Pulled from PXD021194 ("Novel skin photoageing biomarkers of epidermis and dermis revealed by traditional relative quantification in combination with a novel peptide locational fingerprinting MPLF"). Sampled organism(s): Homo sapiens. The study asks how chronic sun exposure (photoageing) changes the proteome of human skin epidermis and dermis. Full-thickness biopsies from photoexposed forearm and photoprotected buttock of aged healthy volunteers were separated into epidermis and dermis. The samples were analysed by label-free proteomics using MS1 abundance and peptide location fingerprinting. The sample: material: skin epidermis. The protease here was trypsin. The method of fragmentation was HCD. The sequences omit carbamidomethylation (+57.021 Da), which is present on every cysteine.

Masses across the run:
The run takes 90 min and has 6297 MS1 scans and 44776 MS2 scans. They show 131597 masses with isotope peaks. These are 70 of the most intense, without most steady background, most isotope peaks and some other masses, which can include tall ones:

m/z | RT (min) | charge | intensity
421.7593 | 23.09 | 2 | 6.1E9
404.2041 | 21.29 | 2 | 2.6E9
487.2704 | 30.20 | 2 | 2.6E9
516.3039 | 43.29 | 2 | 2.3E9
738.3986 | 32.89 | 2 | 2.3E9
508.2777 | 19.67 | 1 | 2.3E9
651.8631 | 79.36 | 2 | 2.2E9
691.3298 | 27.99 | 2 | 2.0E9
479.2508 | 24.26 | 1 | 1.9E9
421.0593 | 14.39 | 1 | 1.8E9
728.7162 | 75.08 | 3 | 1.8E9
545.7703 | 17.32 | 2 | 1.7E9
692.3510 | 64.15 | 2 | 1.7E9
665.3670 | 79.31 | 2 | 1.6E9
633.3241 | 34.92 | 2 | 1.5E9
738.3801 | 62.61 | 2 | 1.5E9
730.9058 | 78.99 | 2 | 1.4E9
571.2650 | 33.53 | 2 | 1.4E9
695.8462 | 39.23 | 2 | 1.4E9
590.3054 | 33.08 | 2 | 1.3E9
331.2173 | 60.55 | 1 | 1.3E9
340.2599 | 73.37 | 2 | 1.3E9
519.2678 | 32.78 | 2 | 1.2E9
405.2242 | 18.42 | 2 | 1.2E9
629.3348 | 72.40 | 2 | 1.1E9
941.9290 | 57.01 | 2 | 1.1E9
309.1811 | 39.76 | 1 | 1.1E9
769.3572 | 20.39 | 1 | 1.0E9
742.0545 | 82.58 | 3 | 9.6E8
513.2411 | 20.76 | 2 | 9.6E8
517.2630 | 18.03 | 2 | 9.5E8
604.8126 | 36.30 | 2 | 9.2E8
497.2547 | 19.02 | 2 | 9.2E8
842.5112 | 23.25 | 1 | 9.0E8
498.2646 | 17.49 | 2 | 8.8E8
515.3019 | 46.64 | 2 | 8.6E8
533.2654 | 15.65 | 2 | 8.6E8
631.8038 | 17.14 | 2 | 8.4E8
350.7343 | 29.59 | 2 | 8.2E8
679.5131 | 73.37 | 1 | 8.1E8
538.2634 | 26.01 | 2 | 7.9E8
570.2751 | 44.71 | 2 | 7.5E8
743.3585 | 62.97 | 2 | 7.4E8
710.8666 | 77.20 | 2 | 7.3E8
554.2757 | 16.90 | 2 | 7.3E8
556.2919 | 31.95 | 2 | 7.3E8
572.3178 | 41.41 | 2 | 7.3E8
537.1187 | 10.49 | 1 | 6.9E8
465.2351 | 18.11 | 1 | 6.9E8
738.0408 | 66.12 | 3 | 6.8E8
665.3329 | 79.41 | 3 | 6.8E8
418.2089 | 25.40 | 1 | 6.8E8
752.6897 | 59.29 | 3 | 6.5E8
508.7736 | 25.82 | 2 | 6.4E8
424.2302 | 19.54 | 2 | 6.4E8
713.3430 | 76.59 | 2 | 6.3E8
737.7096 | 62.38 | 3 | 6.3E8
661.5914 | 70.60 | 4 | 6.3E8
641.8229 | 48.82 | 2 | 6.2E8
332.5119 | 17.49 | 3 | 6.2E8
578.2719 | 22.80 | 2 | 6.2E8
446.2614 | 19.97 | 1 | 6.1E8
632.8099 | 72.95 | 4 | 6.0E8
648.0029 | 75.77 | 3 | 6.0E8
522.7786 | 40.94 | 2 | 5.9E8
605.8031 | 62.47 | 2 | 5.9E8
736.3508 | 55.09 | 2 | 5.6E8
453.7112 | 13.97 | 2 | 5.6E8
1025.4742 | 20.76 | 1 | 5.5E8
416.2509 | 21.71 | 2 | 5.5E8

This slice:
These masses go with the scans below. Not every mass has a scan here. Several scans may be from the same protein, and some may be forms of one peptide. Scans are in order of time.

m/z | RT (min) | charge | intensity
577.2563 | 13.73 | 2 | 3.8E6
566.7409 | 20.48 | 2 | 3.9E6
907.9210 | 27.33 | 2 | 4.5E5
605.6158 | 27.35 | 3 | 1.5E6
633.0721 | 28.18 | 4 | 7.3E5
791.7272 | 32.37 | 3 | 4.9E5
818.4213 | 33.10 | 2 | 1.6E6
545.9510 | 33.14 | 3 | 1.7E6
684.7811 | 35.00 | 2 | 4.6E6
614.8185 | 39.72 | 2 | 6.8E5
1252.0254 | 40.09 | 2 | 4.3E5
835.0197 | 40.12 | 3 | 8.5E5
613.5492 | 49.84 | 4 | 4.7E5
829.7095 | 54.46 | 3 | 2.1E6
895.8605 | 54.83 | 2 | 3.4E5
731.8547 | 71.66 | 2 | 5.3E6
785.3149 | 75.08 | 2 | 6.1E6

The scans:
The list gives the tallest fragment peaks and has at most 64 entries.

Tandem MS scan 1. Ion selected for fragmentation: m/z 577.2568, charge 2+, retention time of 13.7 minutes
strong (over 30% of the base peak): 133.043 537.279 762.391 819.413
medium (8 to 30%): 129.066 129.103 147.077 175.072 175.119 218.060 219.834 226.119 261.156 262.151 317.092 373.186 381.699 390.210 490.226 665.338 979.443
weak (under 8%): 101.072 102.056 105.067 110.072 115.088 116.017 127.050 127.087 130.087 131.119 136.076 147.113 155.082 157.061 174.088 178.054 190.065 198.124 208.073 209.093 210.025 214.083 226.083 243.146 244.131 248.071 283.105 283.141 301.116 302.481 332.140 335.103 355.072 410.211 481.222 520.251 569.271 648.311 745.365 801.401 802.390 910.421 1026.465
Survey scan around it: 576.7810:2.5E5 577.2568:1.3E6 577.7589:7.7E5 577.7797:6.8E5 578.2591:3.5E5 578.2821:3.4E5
ID: SSCGPQFQSR (confident, 99%)
Ion assignments:
  175.12 y(1)
  262.15 y(2)
  390.21 y(3)
  537.28 y(4)
  665.34 y(5)
  762.39 y(6)
  381.70 y(6)++
  819.41 y(7)
  410.21 y(7)++
  979.44 y(8)
  490.23 y(8)++
  175.07 b(2)
  335.10 b(3)
  373.19 y(3)-NH3
  520.25 y(4)-NH3
  648.31 y(5)-NH3
  745.37 y(6)-NH3
  801.40 y(7)-H2O
  802.39 y(7)-NH3
  481.22 y(8)-H2O++
  157.06 b(2)-H2O
  317.09 b(3)-H2O
  147.08 a(2)
  127.09 int. GP-CO
  155.08 int. GP
  190.07 int. CG-CO
  198.12 int. PQ-CO
  218.06 int. CG
  226.12 int. PQ
  248.07 int. SC
  283.14 int. GPQ
  101.07 Q immonium
  133.04 C(cam) immonium

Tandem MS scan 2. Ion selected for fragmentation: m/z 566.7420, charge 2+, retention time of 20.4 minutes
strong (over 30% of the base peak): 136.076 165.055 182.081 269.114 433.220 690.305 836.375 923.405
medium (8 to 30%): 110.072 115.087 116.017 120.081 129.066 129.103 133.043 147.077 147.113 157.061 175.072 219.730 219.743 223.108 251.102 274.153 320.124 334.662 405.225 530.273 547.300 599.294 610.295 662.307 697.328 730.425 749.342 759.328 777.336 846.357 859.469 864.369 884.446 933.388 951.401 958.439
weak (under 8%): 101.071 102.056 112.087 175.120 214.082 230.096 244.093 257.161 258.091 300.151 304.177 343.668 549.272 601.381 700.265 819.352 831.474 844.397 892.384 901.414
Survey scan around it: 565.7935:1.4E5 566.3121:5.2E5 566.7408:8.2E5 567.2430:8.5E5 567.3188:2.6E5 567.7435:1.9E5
ID: RFEPCSSSY (confident, 99%)
Ion assignments:
  182.08 y(1)
  269.11 y(2)
  700.27 y(6)
  304.18 b(2)
  433.22 b(3)
  530.27 b(4)
  690.31 b(5)
  777.34 b(6)
  864.37 b(7)
  951.40 b(8)
  251.10 y(2)-H2O
  759.33 b(6)-H2O
  846.36 b(7)-H2O
  933.39 b(8)-H2O
  405.23 a(3)
  662.31 a(5)
  749.34 a(6)
  836.38 a(7)
  923.41 a(8)
  147.08 int. SS-CO
  157.06 int. SS-H2O
  175.07 int. SS
  230.10 int. PC-CO
  258.09 int. PC
  102.06 E immonium
  112.09 R-NH3 immonium
  120.08 F immonium
  133.04 C(cam) immonium
  136.08 Y immonium

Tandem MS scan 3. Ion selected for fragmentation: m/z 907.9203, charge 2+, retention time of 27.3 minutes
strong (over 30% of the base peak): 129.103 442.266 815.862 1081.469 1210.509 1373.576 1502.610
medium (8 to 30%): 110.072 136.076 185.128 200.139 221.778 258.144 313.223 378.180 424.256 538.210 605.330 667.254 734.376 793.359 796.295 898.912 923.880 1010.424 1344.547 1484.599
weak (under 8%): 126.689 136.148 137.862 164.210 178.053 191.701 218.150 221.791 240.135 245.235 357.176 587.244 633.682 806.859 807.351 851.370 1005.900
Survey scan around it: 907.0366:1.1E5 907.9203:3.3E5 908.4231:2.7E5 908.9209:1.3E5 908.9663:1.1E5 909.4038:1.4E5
ID: LAKEYEATLEECCAK (confident, 99%)
Ion assignments:
  218.15 y(2)
  378.18 y(3)
  538.21 y(4)
  667.25 y(5)
  796.30 y(6)
  1010.42 y(8)
  1081.47 y(9)
  1210.51 y(10)
  1373.58 y(11)
  1502.61 y(12)
  815.86 y(13)++
  851.37 y(14)++
  185.13 b(2)
  313.22 b(3)
  442.27 b(4)
  605.33 b(5)
  734.38 b(6)
  129.10 y(1)-H2O
  200.14 y(2)-H2O
  1484.60 y(12)-H2O
  806.86 y(13)-H2O++
  807.35 y(13)-NH3++
  424.26 b(4)-H2O
  898.91 precursor-H2O++
  240.14 int. KE-H2O
  258.14 int. KE
  136.08 Y immonium

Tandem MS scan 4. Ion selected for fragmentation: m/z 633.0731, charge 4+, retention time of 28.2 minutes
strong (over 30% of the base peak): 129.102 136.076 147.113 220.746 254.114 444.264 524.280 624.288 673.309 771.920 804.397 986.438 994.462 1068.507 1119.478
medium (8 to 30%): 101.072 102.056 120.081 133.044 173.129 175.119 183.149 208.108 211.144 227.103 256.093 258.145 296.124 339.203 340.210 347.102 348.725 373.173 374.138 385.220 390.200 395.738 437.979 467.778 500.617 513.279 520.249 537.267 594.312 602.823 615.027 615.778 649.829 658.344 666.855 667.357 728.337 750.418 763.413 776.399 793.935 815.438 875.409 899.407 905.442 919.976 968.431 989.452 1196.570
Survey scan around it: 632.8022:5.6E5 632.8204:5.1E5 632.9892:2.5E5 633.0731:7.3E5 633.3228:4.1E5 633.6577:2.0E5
ID: RLDQCPESPLQ(deam)RCPPPAPRPR with an M+1 precursor (probable, 90%)
Ion assignments:
  175.12 y(1)
  395.74 y(7)++
  444.26 y(8)++
  524.28 y(9)++
  666.86 y(11)++
  771.92 y(13)++
  815.44 y(14)++
  385.22 b(3)
  513.28 b(4)
  673.31 b(5)
  899.41 b(7)
  986.44 b(8)
  1196.57 b(10)
  658.34 y(11)-NH3++
  763.41 y(13)-NH3++
  919.98 y(16)-NH3++
  968.43 b(8)-H2O
  101.07 Q immonium
  102.06 E immonium
  133.04 C(cam) immonium
  667.36 y(11)++ M+1

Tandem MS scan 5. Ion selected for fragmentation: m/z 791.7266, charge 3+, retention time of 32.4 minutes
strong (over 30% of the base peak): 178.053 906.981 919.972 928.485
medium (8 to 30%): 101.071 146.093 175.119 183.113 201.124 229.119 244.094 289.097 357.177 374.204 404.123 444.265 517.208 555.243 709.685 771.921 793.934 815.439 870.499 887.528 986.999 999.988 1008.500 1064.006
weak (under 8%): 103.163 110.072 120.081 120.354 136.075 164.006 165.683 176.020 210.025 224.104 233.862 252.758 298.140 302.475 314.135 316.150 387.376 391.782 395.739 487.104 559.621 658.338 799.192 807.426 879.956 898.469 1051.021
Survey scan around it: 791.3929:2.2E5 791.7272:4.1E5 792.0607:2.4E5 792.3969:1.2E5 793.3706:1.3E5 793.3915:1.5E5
ID: LDQCPESPLQ(deam)RCPPPAPRPR with an M+1 precursor (likely, 80%)
Ion assignments:
  175.12 y(1)
  395.74 y(7)++
  887.53 y(8)
  444.27 y(8)++
  771.92 y(13)++
  815.44 y(14)++
  879.96 y(15)++
  928.49 y(16)++
  1008.50 y(17)++
  229.12 b(2)
  357.18 b(3)
  517.21 b(4)
  870.50 y(8)-NH3
  658.34 y(11)-NH3++
  919.97 y(16)-NH3++
  999.99 y(17)-NH3++
  201.12 a(2)
  244.09 int. DQ
  289.10 int. QC
  314.14 int. PES
  404.12 int. DQC
  101.07 Q immonium

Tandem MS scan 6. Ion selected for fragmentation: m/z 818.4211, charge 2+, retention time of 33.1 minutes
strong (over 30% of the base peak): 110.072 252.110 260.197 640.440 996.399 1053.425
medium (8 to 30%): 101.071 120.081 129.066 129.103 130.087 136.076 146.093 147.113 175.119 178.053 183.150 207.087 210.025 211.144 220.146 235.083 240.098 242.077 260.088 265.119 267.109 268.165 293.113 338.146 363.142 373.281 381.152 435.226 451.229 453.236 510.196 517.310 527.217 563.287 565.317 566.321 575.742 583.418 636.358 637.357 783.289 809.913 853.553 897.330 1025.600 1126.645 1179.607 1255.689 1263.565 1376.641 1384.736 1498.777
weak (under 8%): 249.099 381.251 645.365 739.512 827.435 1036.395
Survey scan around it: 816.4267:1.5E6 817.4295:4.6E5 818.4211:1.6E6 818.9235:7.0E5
ID: HNEETGDNVGPLIIK (confident, 99%)
Ion assignments:
  147.11 y(1)
  260.20 y(2)
  373.28 y(3)
  583.42 y(5)
  640.44 y(6)
  739.51 y(7)
  853.55 y(8)
  1025.60 y(10)
  1126.65 y(11)
  1255.69 y(12)
  1384.74 y(13)
  1498.78 y(14)
  252.11 b(2)
  381.15 b(3)
  510.20 b(4)
  783.29 b(7)
  897.33 b(8)
  996.40 b(9)
  1053.43 b(10)
  527.22 b(10)++
  575.74 b(11)++
  1263.57 b(12)
  1376.64 b(13)
  129.10 y(1)-H2O
  130.09 y(1)-NH3
  235.08 b(2)-NH3
  363.14 b(3)-H2O
  1036.40 b(10)-NH3
  809.91 precursor-NH3++
  183.15 int. PL-CO
  211.14 int. PL
  268.17 int. GPL
  381.25 int. GPLI
  110.07 H immonium

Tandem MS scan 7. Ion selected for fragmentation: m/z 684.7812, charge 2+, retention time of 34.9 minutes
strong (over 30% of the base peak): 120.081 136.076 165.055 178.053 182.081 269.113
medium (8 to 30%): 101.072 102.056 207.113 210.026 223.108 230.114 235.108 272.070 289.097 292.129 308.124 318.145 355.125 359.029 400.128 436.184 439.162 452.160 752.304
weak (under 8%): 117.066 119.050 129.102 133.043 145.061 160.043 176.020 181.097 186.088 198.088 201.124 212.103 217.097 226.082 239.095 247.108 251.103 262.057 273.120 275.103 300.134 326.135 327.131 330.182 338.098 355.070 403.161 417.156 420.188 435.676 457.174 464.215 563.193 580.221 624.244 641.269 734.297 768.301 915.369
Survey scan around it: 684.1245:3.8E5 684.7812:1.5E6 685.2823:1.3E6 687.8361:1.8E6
ID: FSTQCQYQGSY (confident, 99%)
Ion assignments:
  182.08 y(1)
  269.11 y(2)
  326.14 y(3)
  235.11 b(2)
  464.22 b(4)
  624.24 b(5)
  752.30 b(6)
  915.37 b(7)
  251.10 y(2)-H2O
  308.12 y(3)-H2O
  436.18 y(4)-H2O
  217.10 b(2)-H2O
  318.15 b(3)-H2O
  734.30 b(6)-H2O
  207.11 a(2)
  117.07 int. GS-CO
  145.06 int. GS
  186.09 int. QG
  212.10 int. TQ-H2O
  230.11 int. TQ
  273.12 int. QGS
  289.10 int. QC
  292.13 int. QY
  417.16 int. QCQ
  420.19 int. QYQ
  452.16 int. CQY
  580.22 int. QCQY
  101.07 Q immonium
  120.08 F immonium
  133.04 C(cam) immonium
  136.08 Y immonium

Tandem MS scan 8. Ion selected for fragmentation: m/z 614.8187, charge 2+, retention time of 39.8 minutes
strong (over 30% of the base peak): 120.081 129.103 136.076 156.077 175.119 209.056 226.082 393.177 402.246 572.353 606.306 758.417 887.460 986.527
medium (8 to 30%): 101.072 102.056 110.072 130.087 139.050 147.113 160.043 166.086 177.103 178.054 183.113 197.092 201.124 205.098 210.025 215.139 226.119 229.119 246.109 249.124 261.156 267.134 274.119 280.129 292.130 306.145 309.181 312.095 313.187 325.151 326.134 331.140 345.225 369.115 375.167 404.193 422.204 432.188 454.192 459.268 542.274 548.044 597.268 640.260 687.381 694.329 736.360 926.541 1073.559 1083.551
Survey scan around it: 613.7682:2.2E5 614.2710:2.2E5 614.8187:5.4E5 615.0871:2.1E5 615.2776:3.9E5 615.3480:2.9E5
ID: QNVEADINGLR (confident, 99%)
Ion assignments:
  175.12 y(1)
  345.23 y(3)
  459.27 y(4)
  572.35 y(5)
  687.38 y(6)
  758.42 y(7)
  887.46 y(8)
  986.53 y(9)
  1083.55 y(10)-NH3
  542.27 y(10)-NH3++
  226.08 b(2)-NH3
  325.15 b(3)-NH3
  454.19 b(4)-NH3
  640.26 b(6)-NH3
  101.07 a(1)
  606.31 precursor-NH3++
  102.06 E immonium

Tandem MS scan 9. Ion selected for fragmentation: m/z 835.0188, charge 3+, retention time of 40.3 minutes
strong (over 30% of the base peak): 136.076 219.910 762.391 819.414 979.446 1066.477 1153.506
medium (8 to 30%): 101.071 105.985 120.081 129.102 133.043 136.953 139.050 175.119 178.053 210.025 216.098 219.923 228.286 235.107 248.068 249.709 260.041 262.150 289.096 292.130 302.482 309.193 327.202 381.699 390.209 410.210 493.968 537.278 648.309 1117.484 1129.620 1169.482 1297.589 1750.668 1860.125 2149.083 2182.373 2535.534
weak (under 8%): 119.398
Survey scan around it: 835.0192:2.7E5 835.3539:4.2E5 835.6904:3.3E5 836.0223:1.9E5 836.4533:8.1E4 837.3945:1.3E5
Against scan 1, the neutral mass is about 1349.54 Da heavier. Recurring here: that scan's y(2), y(3), y(4), y(6), y(6)++, y(7), y(7)++ and y(8).
ID: FSTQCQYQGSYSSCGPQFQSR (confident, 99%)
Ion assignments:
  175.12 y(1)
  262.15 y(2)
  390.21 y(3)
  537.28 y(4)
  762.39 y(6)
  381.70 y(6)++
  819.41 y(7)
  410.21 y(7)++
  979.45 y(8)
  1066.48 y(9)
  1153.51 y(10)
  235.11 b(2)
  648.31 y(5)-NH3
  1169.48 b(10)-H2O
  216.10 int. QS
  248.07 int. SC
  289.10 int. QC
  292.13 int. QY
  101.07 Q immonium
  120.08 F immonium
  133.04 C(cam) immonium
  136.08 Y immonium

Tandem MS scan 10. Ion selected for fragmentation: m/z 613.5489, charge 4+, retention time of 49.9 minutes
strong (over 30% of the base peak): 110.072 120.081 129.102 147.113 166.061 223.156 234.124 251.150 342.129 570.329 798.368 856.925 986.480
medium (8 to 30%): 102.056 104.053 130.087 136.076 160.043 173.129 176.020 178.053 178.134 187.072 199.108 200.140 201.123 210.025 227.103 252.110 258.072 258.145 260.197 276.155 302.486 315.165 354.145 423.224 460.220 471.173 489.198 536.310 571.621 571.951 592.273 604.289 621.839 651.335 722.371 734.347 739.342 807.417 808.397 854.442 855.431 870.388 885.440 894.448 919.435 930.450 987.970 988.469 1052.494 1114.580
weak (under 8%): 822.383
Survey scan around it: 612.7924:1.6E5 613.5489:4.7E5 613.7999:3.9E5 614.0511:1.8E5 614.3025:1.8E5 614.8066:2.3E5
ID: LHPEDFPEEDKKTYGEIFEK (confident, 99%)
Ion assignments:
  147.11 y(1)
  276.16 y(2)
  423.22 y(3)
  536.31 y(4)
  722.37 y(6)
  885.44 y(7)
  986.48 y(8)
  1114.58 y(9)
  621.84 y(10)++
  808.40 y(13)++
  856.93 y(14)++
  571.62 y(14)+++
  930.45 y(15)++
  987.97 y(16)++
  1052.49 y(17)++
  734.35 y(18)+++
  251.15 b(2)
  592.27 b(5)
  739.34 b(6)
  129.10 y(1)-H2O
  130.09 y(1)-NH3
  258.15 y(2)-H2O
  223.16 a(2)
  187.07 int. GE
  199.11 int. PE-CO
  227.10 int. PE
  342.13 int. PED
  471.17 int. PEED
  489.20 int. PEDF
  102.06 E immonium
  110.07 H immonium
  120.08 F immonium
  136.08 Y immonium
  571.95 y(14)+++ M+1
  988.47 y(16)++ M+1

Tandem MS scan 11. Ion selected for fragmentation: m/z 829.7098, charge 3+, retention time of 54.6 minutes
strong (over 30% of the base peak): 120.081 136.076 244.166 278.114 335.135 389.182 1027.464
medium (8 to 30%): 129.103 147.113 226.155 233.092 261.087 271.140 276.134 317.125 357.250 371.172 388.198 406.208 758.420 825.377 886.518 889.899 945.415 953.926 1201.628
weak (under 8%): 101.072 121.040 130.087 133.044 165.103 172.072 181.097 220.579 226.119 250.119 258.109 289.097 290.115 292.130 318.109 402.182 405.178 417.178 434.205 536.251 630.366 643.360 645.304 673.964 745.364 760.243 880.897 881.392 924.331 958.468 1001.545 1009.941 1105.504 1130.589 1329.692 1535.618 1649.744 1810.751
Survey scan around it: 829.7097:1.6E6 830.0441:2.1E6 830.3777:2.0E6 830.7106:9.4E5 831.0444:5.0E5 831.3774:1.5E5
ID: YNGVFQECCQAEDKGACLLPK (confident, 99%)
Ion assignments:
  147.11 y(1)
  244.17 y(2)
  357.25 y(3)
  630.37 y(5)
  758.42 y(7)
  886.52 y(8)
  1001.55 y(9)
  1130.59 y(10)
  1201.63 y(11)
  1329.69 y(12)
  745.36 y(13)++
  1649.74 y(14)
  825.38 y(14)++
  889.90 y(15)++
  953.93 y(16)++
  1027.46 y(17)++
  1105.50 y(19)++
  278.11 b(2)
  335.14 b(3)
  434.21 b(4)
  129.10 y(1)-H2O
  130.09 y(1)-NH3
  226.16 y(2)-H2O
  880.90 y(15)-H2O++
  881.39 y(15)-NH3++
  945.42 y(16)-NH3++
  261.09 b(2)-NH3
  317.13 b(3)-H2O
  318.11 b(3)-NH3
  417.18 b(4)-NH3
  250.12 a(2)
  406.21 a(4)
  172.07 int. NG
  258.11 int. QE
  271.14 int. NGV
  276.13 int. FQ
  289.10 int. CQ
  402.18 int. GACL
  405.18 int. FQE
  101.07 Q immonium
  120.08 F immonium
  133.04 C(cam) immonium
  136.08 Y immonium

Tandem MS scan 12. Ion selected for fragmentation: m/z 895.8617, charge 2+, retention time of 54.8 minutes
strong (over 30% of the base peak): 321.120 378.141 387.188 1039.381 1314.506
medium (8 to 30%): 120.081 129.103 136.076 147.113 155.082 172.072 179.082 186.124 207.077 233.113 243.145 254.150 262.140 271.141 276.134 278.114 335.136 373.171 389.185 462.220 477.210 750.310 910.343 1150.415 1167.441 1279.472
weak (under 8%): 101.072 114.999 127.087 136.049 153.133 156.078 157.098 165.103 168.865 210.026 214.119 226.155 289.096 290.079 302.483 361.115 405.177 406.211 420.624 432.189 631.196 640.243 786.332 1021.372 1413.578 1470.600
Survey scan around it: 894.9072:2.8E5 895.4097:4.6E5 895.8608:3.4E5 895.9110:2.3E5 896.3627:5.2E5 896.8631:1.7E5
ID: (carb)-YNGVFQECCQAEDK (probable, 90%)
Ion assignments:
  147.11 y(1)
  262.14 y(2)
  462.22 y(4)
  750.31 y(6)
  910.34 y(7)
  1039.38 y(8)
  1167.44 y(9)
  1314.51 y(10)
  1413.58 y(11)
  1470.60 y(12)
  207.08 b(1)
  321.12 b(2)
  378.14 b(3)
  477.21 b(4)
  129.10 y(1)-H2O
  373.17 y(3)-H2O
  1021.37 y(8)-H2O
  1150.42 y(9)-NH3
  361.12 b(3)-NH3
  179.08 a(1)
  157.10 int. GV
  172.07 int. NG
  271.14 int. NGV
  276.13 int. FQ
  289.10 int. CQ
  290.08 int. EC
  405.18 int. FQE
  101.07 Q immonium
  120.08 F immonium
  136.08 Y immonium

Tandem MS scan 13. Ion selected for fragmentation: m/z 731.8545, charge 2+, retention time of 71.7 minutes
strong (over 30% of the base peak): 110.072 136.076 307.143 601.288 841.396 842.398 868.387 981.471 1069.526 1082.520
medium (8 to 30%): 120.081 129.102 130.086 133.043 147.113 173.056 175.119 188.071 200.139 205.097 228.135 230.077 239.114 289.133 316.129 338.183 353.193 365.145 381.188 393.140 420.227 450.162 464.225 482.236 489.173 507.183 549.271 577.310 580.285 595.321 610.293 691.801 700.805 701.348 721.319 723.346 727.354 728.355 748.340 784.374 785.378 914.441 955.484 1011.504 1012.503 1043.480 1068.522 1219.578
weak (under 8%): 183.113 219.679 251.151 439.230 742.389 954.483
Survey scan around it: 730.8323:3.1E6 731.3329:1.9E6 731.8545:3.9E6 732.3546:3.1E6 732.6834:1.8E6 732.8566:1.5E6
ID: (carb)-SLHTLFGDELCK (likely, 80%)
Ion assignments:
  147.11 y(1)
  307.14 y(2)
  420.23 y(3)
  549.27 y(4)
  721.32 y(6)
  868.39 y(7)
  981.47 y(8)
  1082.52 y(9)
  1219.58 y(10)
  610.29 y(10)++
  381.19 b(3)
  482.24 b(4)
  595.32 b(5)
  742.39 b(6)
  914.44 b(8)
  1043.48 b(9)
  129.10 y(1)-H2O
  130.09 y(1)-NH3
  289.13 y(2)-H2O
  601.29 y(10)-H2O++
  464.23 b(4)-H2O
  577.31 b(5)-H2O
  353.19 a(3)
  723.35 precursor-NH3++
  173.06 int. GD
  205.10 int. FG
  239.11 int. HT
  251.15 int. LH
  110.07 H immonium
  120.08 F immonium
  133.04 C(cam) immonium

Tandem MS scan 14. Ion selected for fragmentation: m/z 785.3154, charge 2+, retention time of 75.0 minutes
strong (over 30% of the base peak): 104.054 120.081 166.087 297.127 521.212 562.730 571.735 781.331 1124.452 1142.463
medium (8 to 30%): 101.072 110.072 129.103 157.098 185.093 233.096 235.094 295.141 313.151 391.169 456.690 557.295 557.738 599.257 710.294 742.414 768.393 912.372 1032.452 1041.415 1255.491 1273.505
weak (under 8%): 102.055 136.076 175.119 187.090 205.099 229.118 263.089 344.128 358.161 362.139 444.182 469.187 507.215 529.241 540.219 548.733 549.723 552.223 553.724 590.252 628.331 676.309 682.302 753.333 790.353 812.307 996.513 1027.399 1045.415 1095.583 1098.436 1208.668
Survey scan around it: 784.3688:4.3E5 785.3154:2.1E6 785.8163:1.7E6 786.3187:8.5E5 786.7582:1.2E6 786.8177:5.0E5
ID: PSQMEHAMETMMF (confident, 99%)
Ion assignments:
  166.09 y(1)
  297.13 y(2)
  185.09 b(2)
  313.15 b(3)
  710.29 b(6)
  781.33 b(7)
  391.17 b(7)++
  912.37 b(8)
  456.69 b(8)++
  1041.42 b(9)
  521.21 b(9)++
  1142.46 b(10)
  571.74 b(10)++
  1273.51 b(11)
  295.14 b(3)-H2O
  1124.45 b(10)-H2O
  562.73 b(10)-H2O++
  1255.49 b(11)-H2O
  157.10 a(2)
  682.30 a(6)
  753.33 a(7)
  205.10 int. TM-CO
  233.10 int. TM
  235.09 int. MM-CO
  263.09 int. MM
  344.13 int. MET-H2O
  362.14 int. MET
  469.19 int. MEHA
  101.07 Q immonium
  102.06 E immonium
  104.05 M immonium
  110.07 H immonium
  120.08 F immonium

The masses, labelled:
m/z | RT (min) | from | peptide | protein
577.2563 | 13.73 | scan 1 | SSCGPQFQSR | KPRP (or a close relative)
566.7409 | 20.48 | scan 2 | RFEPCSSSY | KPRP (or a close relative)
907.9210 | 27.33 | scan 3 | LAKEYEATLEECCAK | ALB of Bos taurus, a contaminant
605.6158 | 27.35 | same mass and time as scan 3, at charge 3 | LAKEYEATLEECCAK | ALB of Bos taurus, a contaminant
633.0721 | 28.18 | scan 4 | RLDQCPESPLQ(deam)RCPPPAPRPR with an M+1 precursor | KPRP (or a close relative)
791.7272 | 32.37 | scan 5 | LDQCPESPLQ(deam)RCPPPAPRPR with an M+1 precursor (uncertain) | KPRP (or a close relative), if the peptide is right
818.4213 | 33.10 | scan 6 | HNEETGDNVGPLIIK | CISD1
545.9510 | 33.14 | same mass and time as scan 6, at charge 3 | HNEETGDNVGPLIIK | CISD1
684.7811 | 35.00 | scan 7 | FSTQCQYQGSY | KPRP (or a close relative)
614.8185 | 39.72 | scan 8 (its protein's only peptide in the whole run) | QNVEADINGLR | KRT28 (or a close relative) (rests on one peptide)
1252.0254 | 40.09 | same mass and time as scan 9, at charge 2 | FSTQCQYQGSYSSCGPQFQSR | KPRP (or a close relative)
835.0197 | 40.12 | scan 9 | FSTQCQYQGSYSSCGPQFQSR | KPRP (or a close relative)
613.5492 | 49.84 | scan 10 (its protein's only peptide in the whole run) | LHPEDFPEEDKKTYGEIFEK | NDUFC2 (rests on one peptide)
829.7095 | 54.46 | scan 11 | YNGVFQECCQAEDKGACLLPK | ALB of Bos taurus, a contaminant
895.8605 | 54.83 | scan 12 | (carb)-YNGVFQECCQAEDK | ALB of Bos taurus, a contaminant
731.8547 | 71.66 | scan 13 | (carb)-SLHTLFGDELCK (uncertain) | ALB of Bos taurus, a contaminant, if the peptide is right
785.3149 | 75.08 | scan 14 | PSQMEHAMETMMF | S100A10

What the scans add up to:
- Scans 1, 2, 4, 7 and 9: 5 peptides of Keratinocyte proline-rich protein (KPRP, Q5T749). These scans cover residues 178-198, 274-282 and 387-407 of its 579 residues. Scan 5 may belong here too.
- Scans 3, 11 and 12: 3 peptides of Albumin (ALB, P02769, Bos taurus), a common contaminant. These scans cover residues 184-204 and 372-386 of its 607 residues. Scan 13 may belong here too.